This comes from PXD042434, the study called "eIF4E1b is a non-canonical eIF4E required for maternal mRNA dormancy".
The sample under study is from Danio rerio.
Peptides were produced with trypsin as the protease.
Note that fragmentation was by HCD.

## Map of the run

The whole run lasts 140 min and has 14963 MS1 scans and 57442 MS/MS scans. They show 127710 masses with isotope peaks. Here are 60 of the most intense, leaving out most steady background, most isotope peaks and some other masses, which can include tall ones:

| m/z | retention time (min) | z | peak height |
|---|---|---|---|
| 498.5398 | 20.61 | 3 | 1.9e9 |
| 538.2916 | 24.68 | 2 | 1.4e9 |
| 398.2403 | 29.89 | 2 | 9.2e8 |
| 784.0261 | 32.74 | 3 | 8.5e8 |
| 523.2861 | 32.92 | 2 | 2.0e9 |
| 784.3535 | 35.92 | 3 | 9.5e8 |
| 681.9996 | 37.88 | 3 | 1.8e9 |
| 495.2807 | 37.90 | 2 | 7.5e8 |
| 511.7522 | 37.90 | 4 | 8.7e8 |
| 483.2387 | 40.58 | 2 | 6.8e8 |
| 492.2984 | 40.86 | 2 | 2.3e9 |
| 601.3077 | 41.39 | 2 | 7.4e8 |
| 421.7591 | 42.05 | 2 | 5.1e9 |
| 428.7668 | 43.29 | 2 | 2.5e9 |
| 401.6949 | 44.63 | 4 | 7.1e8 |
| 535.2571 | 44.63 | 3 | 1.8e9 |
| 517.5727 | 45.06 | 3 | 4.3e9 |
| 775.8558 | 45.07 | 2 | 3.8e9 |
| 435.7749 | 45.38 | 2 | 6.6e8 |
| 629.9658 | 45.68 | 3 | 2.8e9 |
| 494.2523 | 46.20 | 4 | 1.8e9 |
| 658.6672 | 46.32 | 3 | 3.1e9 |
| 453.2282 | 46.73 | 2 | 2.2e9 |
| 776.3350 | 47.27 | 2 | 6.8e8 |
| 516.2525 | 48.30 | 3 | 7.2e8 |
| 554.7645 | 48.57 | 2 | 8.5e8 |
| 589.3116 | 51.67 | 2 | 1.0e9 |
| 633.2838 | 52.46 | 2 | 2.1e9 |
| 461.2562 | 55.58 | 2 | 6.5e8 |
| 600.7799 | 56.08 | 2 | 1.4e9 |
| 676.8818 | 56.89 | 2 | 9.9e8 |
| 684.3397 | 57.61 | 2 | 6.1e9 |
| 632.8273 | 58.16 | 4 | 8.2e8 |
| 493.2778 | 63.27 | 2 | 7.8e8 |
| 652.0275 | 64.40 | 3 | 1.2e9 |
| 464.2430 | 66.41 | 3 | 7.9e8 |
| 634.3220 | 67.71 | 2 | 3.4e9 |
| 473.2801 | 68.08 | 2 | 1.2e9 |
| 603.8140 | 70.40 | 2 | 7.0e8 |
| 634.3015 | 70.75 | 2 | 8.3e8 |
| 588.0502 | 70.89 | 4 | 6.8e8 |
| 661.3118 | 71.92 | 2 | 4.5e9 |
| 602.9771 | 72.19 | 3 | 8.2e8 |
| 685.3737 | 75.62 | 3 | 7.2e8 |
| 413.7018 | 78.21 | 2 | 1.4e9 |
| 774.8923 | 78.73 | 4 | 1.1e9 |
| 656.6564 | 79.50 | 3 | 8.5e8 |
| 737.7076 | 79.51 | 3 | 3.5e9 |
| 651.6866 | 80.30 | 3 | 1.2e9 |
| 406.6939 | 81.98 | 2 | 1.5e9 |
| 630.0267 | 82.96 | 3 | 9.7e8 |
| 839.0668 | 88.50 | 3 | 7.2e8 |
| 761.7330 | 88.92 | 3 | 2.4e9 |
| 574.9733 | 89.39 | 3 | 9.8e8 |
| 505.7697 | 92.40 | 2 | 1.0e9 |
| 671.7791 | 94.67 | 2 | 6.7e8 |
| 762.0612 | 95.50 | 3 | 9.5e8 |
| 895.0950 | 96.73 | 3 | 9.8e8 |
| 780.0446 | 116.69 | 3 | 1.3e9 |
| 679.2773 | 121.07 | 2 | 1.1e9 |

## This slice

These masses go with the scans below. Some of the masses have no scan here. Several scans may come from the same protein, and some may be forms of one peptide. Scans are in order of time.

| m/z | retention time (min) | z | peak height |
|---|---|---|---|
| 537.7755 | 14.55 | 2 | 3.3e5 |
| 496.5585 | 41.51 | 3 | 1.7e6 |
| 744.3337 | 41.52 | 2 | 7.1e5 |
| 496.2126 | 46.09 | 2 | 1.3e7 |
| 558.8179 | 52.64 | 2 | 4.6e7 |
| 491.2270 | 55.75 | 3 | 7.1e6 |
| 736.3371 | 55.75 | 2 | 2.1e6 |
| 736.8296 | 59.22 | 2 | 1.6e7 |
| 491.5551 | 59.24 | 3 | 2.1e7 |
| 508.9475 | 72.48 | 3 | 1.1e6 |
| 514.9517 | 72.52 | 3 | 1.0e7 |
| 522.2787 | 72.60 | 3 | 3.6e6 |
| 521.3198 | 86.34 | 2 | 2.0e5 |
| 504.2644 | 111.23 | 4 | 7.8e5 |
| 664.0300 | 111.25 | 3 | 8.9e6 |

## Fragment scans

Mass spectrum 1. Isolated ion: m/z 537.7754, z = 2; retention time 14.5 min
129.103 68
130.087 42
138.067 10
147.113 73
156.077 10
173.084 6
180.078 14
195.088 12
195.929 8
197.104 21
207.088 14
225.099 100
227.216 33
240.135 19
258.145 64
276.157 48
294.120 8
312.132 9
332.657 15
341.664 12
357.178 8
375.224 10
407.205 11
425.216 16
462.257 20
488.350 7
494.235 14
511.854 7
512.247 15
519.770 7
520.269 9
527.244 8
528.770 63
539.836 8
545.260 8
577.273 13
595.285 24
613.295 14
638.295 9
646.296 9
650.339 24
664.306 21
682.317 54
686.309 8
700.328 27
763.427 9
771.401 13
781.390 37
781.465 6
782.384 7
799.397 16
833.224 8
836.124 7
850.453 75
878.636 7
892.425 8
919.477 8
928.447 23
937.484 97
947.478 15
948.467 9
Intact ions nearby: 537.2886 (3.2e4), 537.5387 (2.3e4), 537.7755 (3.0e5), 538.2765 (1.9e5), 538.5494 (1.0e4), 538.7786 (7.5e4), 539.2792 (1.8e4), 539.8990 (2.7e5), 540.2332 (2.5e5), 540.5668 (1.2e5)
Shortlist: {"HSSLSTSVEK": "near certain"}
Peak labels:
y(1)	147.113
y(2)	276.157
y(3)	375.224
y(4)	462.257
y(6)	650.339
y(7)	763.427
y(8)	850.453
y(9)	937.484
b(2)	225.099
b(3)	312.132
b(4)	425.216
b(5)	512.247
b(6)	613.295
b(7)	700.328
b(8)	799.397
b(9)	928.447
y(1)-H2O	129.103
y(1)-NH3	130.087
y(2)-H2O	258.145
y(9)-H2O	919.477
b(2)-H2O	207.088
b(3)-H2O	294.120
b(4)-H2O	407.205
b(5)-H2O	494.235
b(6)-H2O	595.285
b(7)-H2O	682.317
b(7)-H2O^2	341.664
b(8)-H2O	781.390
a(2)	197.104
a(8)	771.401
p-H2O^2	528.770

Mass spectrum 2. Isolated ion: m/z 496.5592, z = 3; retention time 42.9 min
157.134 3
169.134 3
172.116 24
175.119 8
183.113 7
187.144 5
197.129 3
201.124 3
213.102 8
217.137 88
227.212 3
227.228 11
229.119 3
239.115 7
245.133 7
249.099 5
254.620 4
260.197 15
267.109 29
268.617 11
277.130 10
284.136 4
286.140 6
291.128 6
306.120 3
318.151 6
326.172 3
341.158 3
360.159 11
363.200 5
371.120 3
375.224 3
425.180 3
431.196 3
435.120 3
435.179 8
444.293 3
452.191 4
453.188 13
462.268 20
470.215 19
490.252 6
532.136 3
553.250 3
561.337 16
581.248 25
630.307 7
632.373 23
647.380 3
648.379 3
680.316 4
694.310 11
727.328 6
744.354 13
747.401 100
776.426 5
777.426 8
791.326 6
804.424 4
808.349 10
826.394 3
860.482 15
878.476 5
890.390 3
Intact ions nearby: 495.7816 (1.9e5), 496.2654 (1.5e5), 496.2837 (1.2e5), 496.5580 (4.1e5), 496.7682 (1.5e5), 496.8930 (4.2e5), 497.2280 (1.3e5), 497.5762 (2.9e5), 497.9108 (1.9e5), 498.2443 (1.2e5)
Shortlist: {"HEWQVNGM[+15.9949]DDIK": "near certain"}
Peak labels:
y(2)	260.197
y(3)	375.224
y(4)	490.252
y(6)	694.310
y(7)	808.349
b(2)	267.109
b(3)	453.188
b(4)	581.248
b(4)^2	291.128
b(5)	680.316
y(6)-CH4SO	630.307
y(7)-CH4SO	744.354
y(7)-NH3	791.326
y(8)-NH3	890.390
b(2)-H2O	249.099
b(3)-H2O	435.179
a(2)	239.115
a(4)	553.250
internal GM[+15.9949]DD	435.120

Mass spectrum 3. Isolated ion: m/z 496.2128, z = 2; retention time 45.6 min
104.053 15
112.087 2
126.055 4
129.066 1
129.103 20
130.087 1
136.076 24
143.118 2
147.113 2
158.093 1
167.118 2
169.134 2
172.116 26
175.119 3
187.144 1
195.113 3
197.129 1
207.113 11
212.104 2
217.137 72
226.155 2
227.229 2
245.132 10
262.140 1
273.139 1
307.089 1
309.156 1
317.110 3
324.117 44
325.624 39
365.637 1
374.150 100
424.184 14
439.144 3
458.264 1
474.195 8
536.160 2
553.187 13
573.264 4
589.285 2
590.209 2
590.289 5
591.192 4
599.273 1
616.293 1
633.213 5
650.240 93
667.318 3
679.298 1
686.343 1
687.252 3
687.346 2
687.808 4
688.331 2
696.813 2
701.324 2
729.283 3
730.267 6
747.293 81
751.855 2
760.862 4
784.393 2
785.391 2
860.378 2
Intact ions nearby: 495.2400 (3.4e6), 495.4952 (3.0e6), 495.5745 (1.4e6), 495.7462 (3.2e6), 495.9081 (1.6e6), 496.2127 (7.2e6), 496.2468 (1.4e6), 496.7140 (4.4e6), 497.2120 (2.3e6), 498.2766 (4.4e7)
Shortlist: {"MLPPNDC[+45.9877]R": "very likely"}
Peak labels:
y(1)	175.119
y(2)	324.117
y(3)	439.144
y(4)	553.187
y(5)	650.240
y(5)^2	325.624
y(6)	747.293
y(6)^2	374.150
y(7)	860.378
b(2)	245.132
y(1)-NH3	158.093
y(2)-NH3	307.089
y(4)-NH3	536.160
y(5)-NH3	633.213
y(5)-NH3^2	317.110
y(6)-H2O	729.283
y(6)-NH3	730.267
y(6)-NH3^2	365.637
a(2)	217.137
internal PP-CO	167.118
internal PP	195.113
internal PN	212.104
internal PPN	309.156
internal PPND	424.184
M immonium	104.053
R-NH3 immonium	112.087

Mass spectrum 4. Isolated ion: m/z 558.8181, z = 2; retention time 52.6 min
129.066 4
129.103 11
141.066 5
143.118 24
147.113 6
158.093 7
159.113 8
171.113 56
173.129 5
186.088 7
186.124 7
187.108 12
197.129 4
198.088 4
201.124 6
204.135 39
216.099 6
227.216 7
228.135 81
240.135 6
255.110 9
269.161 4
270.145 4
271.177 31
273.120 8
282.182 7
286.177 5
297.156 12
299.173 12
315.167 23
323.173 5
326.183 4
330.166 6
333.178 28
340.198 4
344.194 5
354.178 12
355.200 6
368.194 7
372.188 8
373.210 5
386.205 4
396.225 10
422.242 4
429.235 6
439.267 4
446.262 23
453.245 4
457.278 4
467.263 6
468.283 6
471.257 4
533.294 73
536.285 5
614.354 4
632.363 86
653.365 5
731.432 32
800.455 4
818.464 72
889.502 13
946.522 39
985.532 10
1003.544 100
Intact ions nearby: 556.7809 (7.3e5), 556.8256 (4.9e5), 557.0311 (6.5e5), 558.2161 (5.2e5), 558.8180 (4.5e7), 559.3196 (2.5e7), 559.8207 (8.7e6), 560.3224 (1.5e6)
Shortlist: {"LGGASVVSLEGK": "near certain"}
Peak labels:
y(1)	147.113
y(2)	204.135
y(3)	333.178
y(4)	446.262
y(5)	533.294
y(6)	632.363
y(7)	731.432
y(8)	818.464
y(9)	889.502
y(10)	946.522
y(11)	1003.544
b(2)	171.113
b(3)	228.135
b(4)	299.173
b(5)	386.205
y(1)-H2O	129.103
y(2)-H2O	186.124
y(2)-NH3	187.108
y(3)-H2O	315.167
y(4)-NH3	429.235
y(6)-H2O	614.354
y(8)-H2O	800.455
y(11)-H2O	985.532
b(5)-H2O	368.194
b(6)-H2O	467.263
b(8)-H2O	653.365
a(2)	143.118
a(4)	271.177
internal GA	129.066
internal SL-CO	173.129
internal GGA	186.088
internal GAS-H2O	198.088
internal SL	201.124
internal GAS	216.099
internal GGAS	273.120
internal SVV	286.177
internal SLE	330.166
internal SVVS	373.210

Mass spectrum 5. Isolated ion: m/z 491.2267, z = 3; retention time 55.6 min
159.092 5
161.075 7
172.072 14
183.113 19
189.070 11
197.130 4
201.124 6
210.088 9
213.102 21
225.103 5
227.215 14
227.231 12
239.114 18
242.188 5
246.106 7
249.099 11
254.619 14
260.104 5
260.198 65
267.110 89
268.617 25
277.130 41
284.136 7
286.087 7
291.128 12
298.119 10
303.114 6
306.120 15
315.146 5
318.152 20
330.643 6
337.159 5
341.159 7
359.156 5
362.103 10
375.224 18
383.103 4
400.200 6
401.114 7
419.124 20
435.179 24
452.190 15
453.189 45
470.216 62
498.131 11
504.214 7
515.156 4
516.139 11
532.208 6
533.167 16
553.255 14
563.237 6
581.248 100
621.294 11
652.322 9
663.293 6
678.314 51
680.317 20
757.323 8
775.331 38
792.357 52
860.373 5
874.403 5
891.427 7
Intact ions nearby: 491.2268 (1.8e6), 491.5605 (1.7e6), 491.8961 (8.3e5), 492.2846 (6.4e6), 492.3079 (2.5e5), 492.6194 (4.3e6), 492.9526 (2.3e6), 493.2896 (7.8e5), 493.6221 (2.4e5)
Against scan 2, this peptide measures about 16.00 Da lighter. Recurring here: scan 2's b(2), b(3), b(4), b(4)^2, b(5), y(2) and y(3). Moved by the same mass: scan 2's y(6) to 678.314, y(7) to 792.357.
Shortlist: {"HEWQVNGMDDIK": "near certain"}
Peak labels:
y(2)	260.198
y(3)	375.224
y(5)	621.294
y(6)	678.314
y(7)	792.357
y(8)	891.427
b(2)	267.110
b(3)	453.189
b(4)	581.248
b(4)^2	291.128
b(5)	680.317
y(2)-H2O	242.188
y(7)-NH3	775.331
y(8)-NH3	874.403
b(2)-H2O	249.099
b(3)-H2O	435.179
b(4)-H2O	563.237
a(2)	239.114
a(4)	553.255
a(5)	652.322
internal GM-CO	161.075
internal NG	172.072
internal GM	189.070
internal NGM	303.114
internal WQ	315.146
internal MDD	362.103
internal GMDD	419.124
W immonium	159.092

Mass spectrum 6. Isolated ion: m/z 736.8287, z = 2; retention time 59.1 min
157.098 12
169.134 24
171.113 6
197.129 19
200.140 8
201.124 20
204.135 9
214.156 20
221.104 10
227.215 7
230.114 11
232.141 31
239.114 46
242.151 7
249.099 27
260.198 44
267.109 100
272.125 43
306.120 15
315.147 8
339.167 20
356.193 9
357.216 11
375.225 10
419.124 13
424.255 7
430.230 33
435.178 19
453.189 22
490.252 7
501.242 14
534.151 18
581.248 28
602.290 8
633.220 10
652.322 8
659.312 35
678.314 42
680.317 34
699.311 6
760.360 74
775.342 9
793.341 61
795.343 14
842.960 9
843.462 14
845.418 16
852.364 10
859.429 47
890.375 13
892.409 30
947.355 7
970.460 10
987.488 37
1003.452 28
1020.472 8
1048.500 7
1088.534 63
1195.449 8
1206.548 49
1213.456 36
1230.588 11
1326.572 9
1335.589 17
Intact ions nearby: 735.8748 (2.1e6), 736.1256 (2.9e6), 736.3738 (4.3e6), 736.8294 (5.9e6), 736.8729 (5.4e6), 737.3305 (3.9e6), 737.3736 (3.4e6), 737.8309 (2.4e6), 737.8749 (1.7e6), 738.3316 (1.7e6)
Compared with scan 5, the neutral mass is about 0.98 Da heavier. Shared peaks include that scan's b(2), b(3), b(4), b(5), y(2), y(3) and y(6). Moved by the same mass: scan 5's y(7) to 793.341, y(8) to 892.409.
Shortlist: {"HEWQVN[+0.9840]GMDDIK": "near certain"}
Peak labels:
y(2)	260.198
y(3)	375.225
y(4)	490.252
y(6)	678.314
y(7)	793.341
y(8)	892.409
y(9)	1020.472
y(10)	1206.548
y(11)	1335.589
b(2)	267.109
b(3)	453.189
b(4)	581.248
b(5)	680.317
b(6)	795.343
b(7)	852.364
b(10)	1213.456
y(3)-H2O	357.216
b(2)-H2O	249.099
b(3)-H2O	435.178
b(10)-H2O	1195.449
a(2)	239.114
a(5)	652.322
internal VN[+0.9840]G	272.125
internal WQ	315.147
internal N[+0.9840]GMD	419.124

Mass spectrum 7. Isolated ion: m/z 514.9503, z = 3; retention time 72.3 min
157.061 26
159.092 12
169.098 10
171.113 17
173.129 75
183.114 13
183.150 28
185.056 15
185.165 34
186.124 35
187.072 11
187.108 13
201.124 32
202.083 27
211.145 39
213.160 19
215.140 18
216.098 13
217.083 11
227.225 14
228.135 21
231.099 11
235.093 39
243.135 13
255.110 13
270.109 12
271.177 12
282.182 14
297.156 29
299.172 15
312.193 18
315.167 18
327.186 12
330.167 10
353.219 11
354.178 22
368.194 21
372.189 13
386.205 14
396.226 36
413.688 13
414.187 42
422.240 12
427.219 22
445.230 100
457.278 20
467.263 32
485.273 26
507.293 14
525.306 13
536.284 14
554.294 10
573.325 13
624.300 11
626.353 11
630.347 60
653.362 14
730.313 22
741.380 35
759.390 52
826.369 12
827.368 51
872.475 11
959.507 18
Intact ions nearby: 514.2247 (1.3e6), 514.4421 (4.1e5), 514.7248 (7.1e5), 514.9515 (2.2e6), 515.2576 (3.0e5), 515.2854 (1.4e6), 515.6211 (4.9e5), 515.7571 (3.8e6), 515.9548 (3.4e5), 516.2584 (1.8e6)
Relative to scan 4, the neutral mass is about 426.21 Da heavier. Shared peaks include scan 4's b(2), b(3), b(4) and b(5). Moved by the same mass: scan 4's y(1) to 573.325 (y(5) here), y(2) to 630.347 (y(6) here), y(3) to 759.390 (y(7) here), y(4) to 872.475 (y(8) here), y(5) to 959.507 (y(9) here).
Shortlist: {"LGGASVVSLEGKPLTD": "near certain"}
Peak labels:
y(2)	235.093
y(4)	445.230
y(5)	573.325
y(6)	630.347
y(7)	759.390
y(8)	872.475
y(9)	959.507
b(2)	171.113
b(3)	228.135
b(4)	299.172
b(5)	386.205
b(6)	485.273
y(2)-H2O	217.083
y(3)-H2O	330.167
y(4)-H2O	427.219
y(7)-H2O	741.380
b(5)-H2O	368.194
b(6)-H2O	467.263
b(8)-H2O	653.362
a(4)	271.177
a(6)	457.278
internal GAS	216.098
internal EGK-H2O	297.156
internal PLT	312.193
internal EGK	315.167

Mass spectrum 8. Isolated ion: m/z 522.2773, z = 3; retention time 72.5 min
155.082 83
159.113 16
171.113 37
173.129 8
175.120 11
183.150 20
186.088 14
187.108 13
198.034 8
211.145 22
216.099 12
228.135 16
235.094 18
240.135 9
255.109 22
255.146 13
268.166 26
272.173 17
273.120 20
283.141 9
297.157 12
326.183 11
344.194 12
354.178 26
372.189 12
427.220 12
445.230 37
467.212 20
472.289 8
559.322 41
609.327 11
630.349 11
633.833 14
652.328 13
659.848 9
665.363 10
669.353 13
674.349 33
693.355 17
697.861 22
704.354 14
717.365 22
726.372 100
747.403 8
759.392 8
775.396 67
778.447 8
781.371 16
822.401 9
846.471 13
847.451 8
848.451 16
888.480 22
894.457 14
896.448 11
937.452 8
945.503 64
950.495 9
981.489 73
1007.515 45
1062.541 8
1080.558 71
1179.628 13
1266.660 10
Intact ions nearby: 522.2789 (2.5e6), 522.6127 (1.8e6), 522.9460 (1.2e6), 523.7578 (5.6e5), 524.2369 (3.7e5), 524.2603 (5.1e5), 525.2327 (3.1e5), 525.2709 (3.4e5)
Relative to scan 7, the neutral mass is about 21.98 Da heavier. The peaks in common include scan 7's b(2), b(3), y(2), y(4) and y(6). Shifted by that mass: scan 7's y(7) to 781.371, y(8) to 894.457, y(9) to 981.489.
Shortlist: {"LGGASVVSLEGKPLTD and a sodium ion in place of a proton (+21.982 Da), position not fixed by the fragments": "very likely"}
Peak labels:
y(2)	235.094
y(4)	445.230
y(6)	630.349
y(7)	781.371
y(8)	894.457
y(9)	981.489
y(10)	1080.558
y(11)	1179.628
y(12)	1266.660
y(12)^2	633.833
y(13)^2	669.353
y(14)^2	697.861
y(15)^2	726.372
b(2)	171.113
b(3)	228.135
b(13)^2	609.327
y(4)-H2O	427.220
y(10)-H2O	1062.541
y(15)-H2O^2	717.365
internal GGA	186.088
internal GAS	216.099
internal GGAS	273.120

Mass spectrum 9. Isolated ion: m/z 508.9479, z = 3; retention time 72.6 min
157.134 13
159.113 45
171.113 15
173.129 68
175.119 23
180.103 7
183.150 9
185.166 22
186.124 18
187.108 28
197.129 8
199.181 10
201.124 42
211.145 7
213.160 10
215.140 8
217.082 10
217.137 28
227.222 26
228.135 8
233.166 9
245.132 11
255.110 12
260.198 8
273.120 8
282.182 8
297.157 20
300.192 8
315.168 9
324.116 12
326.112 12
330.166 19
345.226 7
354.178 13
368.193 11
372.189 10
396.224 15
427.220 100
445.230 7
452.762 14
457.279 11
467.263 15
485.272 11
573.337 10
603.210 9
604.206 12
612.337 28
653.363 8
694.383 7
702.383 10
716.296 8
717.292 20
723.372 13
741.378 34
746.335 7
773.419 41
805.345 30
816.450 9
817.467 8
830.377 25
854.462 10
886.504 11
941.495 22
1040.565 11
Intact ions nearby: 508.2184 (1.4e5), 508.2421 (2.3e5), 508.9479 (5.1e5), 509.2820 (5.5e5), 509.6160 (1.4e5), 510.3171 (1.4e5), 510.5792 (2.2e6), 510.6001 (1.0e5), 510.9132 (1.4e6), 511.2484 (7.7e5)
Relative to scan 7, this peptide measures about 18.01 Da lighter. Recurring here: that scan's b(2), b(3) and b(6). Shifted by that mass: that scan's y(2) to 217.082, y(4) to 427.220, y(6) to 612.337, y(7) to 741.378, y(8) to 854.462.
Shortlist: {"LGGASVVSLEGKPLT[-18.0106]D": "toss-up", "LGGASVVSLEGKPLTD[-18.0106]": "long shot", "LGGASVVSLE[-18.0106]GKPLTD": "long shot"}
Peak labels under the best match:
y(2)	217.082
y(3)	330.166
y(4)	427.220
y(6)	612.337
y(7)	741.378
y(8)	854.462
y(9)	941.495
y(10)	1040.565
b(2)	171.113
b(3)	228.135
b(6)	485.272
y(7)-H2O	723.372
b(5)-H2O	368.193
b(6)-H2O	467.263
b(8)-H2O	653.363
a(6)	457.279
internal GGAS	273.120
internal VSL-H2O	282.182
internal EGK-H2O	297.157
internal VSL	300.192
internal EGK	315.168

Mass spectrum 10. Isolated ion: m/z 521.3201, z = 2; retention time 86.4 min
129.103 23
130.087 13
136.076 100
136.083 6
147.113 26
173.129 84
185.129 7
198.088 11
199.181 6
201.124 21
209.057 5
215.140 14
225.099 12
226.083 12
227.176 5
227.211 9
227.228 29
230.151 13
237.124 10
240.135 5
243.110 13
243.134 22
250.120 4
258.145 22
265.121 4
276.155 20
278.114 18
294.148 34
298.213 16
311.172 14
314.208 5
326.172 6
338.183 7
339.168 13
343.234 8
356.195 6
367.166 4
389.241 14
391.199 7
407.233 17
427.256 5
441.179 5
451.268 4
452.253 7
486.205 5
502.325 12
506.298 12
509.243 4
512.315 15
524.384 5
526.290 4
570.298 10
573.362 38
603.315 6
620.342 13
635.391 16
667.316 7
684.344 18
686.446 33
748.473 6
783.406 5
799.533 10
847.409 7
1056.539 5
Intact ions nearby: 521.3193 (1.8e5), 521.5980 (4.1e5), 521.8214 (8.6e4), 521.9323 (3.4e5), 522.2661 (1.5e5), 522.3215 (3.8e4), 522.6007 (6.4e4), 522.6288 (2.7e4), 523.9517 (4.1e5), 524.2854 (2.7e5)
Shortlist: {"QNILALIEK": "near certain"}
Peak labels:
y(1)	147.113
y(2)	276.155
y(3)	389.241
y(4)	502.325
y(5)	573.362
y(6)	686.446
y(7)	799.533
b(2)	243.110
b(3)	356.195
y(1)-H2O	129.103
y(1)-NH3	130.087
y(2)-H2O	258.145
b(2)-H2O	225.099
b(2)-NH3	226.083
b(3)-H2O	338.183
b(3)-NH3	339.168
b(4)-H2O	451.268
b(4)-NH3	452.253
b(6)-H2O	635.391
b(7)-H2O	748.473
p-H2O^2	512.315
internal ILA	298.213
internal ALIE	427.256

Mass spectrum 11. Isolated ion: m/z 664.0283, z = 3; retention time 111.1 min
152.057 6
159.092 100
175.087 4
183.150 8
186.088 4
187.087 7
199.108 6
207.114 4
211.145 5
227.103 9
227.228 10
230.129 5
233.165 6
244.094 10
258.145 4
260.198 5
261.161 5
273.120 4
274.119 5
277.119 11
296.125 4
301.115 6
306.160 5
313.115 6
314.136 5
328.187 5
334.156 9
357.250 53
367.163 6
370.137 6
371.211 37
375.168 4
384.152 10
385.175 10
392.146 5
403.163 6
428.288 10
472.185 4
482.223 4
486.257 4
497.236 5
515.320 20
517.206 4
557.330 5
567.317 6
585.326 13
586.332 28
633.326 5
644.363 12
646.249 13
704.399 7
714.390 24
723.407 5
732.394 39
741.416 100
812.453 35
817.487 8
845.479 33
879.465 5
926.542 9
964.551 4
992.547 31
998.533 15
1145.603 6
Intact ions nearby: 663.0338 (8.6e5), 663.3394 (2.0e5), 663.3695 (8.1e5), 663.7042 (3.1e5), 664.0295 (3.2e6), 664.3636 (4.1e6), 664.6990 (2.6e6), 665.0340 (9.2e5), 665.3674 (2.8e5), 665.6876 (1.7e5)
Shortlist: {"KEDLVFIFWAPESAPLK": "near certain"}
Peak labels:
y(2)	260.198
y(3)	357.250
y(4)	428.288
y(5)	515.320
y(6)	644.363
y(7)	741.416
y(7)^2	371.211
y(8)	812.453
y(9)	998.533
y(10)	1145.603
b(2)	258.145
b(3)^2	187.087
b(4)	486.257
b(5)	585.326
b(6)	732.394
b(7)	845.479
b(8)	992.547
y(7)-H2O	723.407
b(5)-H2O	567.317
b(6)-H2O	714.390
a(5)	557.330
a(6)	704.399
a(7)	817.487
a(8)	964.551
internal PL-CO	183.150
internal PE-CO	199.108
internal PL	211.145
internal PE	227.103
internal FI-CO	233.165
internal FI	261.161
internal PES-H2O	296.125
internal FW-CO	306.160
internal PES	314.136
internal DLV	328.187
internal FW	334.156
internal APES	385.175
internal PESAP	482.223
W immonium	159.092

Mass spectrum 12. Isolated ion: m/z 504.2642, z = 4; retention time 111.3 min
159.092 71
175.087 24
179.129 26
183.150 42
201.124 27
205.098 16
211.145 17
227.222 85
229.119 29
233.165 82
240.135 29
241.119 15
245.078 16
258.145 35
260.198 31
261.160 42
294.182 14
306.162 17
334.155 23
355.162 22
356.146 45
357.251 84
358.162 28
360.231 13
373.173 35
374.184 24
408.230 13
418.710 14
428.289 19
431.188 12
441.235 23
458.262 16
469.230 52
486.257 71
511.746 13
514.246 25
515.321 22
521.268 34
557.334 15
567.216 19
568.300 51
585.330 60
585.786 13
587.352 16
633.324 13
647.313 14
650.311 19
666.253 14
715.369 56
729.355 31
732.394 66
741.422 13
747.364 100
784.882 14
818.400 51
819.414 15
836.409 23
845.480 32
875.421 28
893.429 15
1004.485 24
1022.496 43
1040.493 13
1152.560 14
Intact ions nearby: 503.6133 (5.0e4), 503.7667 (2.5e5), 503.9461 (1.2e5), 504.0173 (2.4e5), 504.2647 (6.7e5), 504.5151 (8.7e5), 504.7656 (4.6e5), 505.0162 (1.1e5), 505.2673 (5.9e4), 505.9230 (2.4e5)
Against scan 11, this peptide measures about 23.96 Da heavier. Shared peaks include scan 11's b(4), b(5), b(6), b(7), y(2), y(3), y(4) and y(5). Shifted by that mass: scan 11's y(8) to 836.409, y(9) to 1022.496.
Shortlist: {"KEDLVFIFWAPESAPLK, carrying an aluminium ion in place of three protons (+23.958 Da) at an undetermined site": "very likely"}
Peak labels:
y(2)	260.198
y(3)	357.251
y(3)^2	179.129
y(4)	428.289
y(5)	515.321
y(8)	836.409
y(8)^2	418.710
y(9)	1022.496
y(9)^2	511.746
b(2)	258.145
b(3)	373.173
b(4)	486.257
b(5)	585.330
b(6)	732.394
b(7)	845.480
y(6)-H2O	650.311
y(7)-H2O	747.364
y(7)-H2O^2	374.184
y(8)-H2O	818.400
y(9)-H2O	1004.485
b(2)-H2O	240.135
b(2)-NH3	241.119
b(3)-H2O	355.162
b(3)-NH3	356.146
b(4)-NH3	469.230
b(5)-NH3	568.300
b(13)-H2O^2	784.882
a(4)	458.262
a(5)	557.334
internal PL-CO	183.150
internal DL-CO	201.124
internal PL	211.145
internal DL	229.119
internal FI-CO	233.165
internal ED	245.078
internal FI	261.160
internal FW-CO	306.162
internal FW	334.155
internal EDL	358.162
internal LVF	360.231
internal FIF	408.230
W immonium	159.092

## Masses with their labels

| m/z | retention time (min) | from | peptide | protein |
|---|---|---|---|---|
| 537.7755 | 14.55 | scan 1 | HSSLSTSVEK | tut7 |
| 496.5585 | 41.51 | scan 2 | HEWQVNGM[+15.9949]DDIK | cfl1 |
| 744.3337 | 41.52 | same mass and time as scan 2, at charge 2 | HEWQVNGM[+15.9949]DDIK | cfl1 |
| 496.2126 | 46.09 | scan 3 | MLPPNDC[+45.9877]R | cfl1 |
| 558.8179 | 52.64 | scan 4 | LGGASVVSLEGK | cfl1 |
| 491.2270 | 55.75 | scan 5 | HEWQVNGMDDIK | cfl1 |
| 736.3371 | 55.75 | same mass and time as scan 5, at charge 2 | HEWQVNGMDDIK | cfl1 |
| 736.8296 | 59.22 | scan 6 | HEWQVN[+0.9840]GMDDIK | cfl1 |
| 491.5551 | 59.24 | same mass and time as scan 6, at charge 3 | HEWQVN[+0.9840]GMDDIK | cfl1 |
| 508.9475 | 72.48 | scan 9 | LGGASVVSLEGKPLT[-18.0106]D (site uncertain) | cfl1 |
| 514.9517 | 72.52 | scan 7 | LGGASVVSLEGKPLTD | cfl1 |
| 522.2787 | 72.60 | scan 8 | LGGASVVSLEGKPLTD + a sodium ion in place of a proton (+21.982 Da) (site open) | cfl1 |
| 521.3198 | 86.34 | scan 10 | QNILALIEK | tut7 |
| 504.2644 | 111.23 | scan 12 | KEDLVFIFWAPESAPLK, carrying an aluminium ion in place of three protons (+23.958 Da) at an undetermined site | cfl1 |
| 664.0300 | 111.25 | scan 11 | KEDLVFIFWAPESAPLK | cfl1 |

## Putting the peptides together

- Scans 1 and 10: 2 peptides of Terminal uridylyltransferase 7 (tut7, A0AC58JMP8). These scans cover residues 213-221 and 1184-1193 of its 1198 residues.
- Scans 2, 3, 4, 5, 6, 7, 8, 9, 11 and 12: 5 peptides of Cofilin-1 (cfl1, Q6TH32). These scans cover residues 71-78, 93-109, 130-141 and 150-165 of its 165 residues.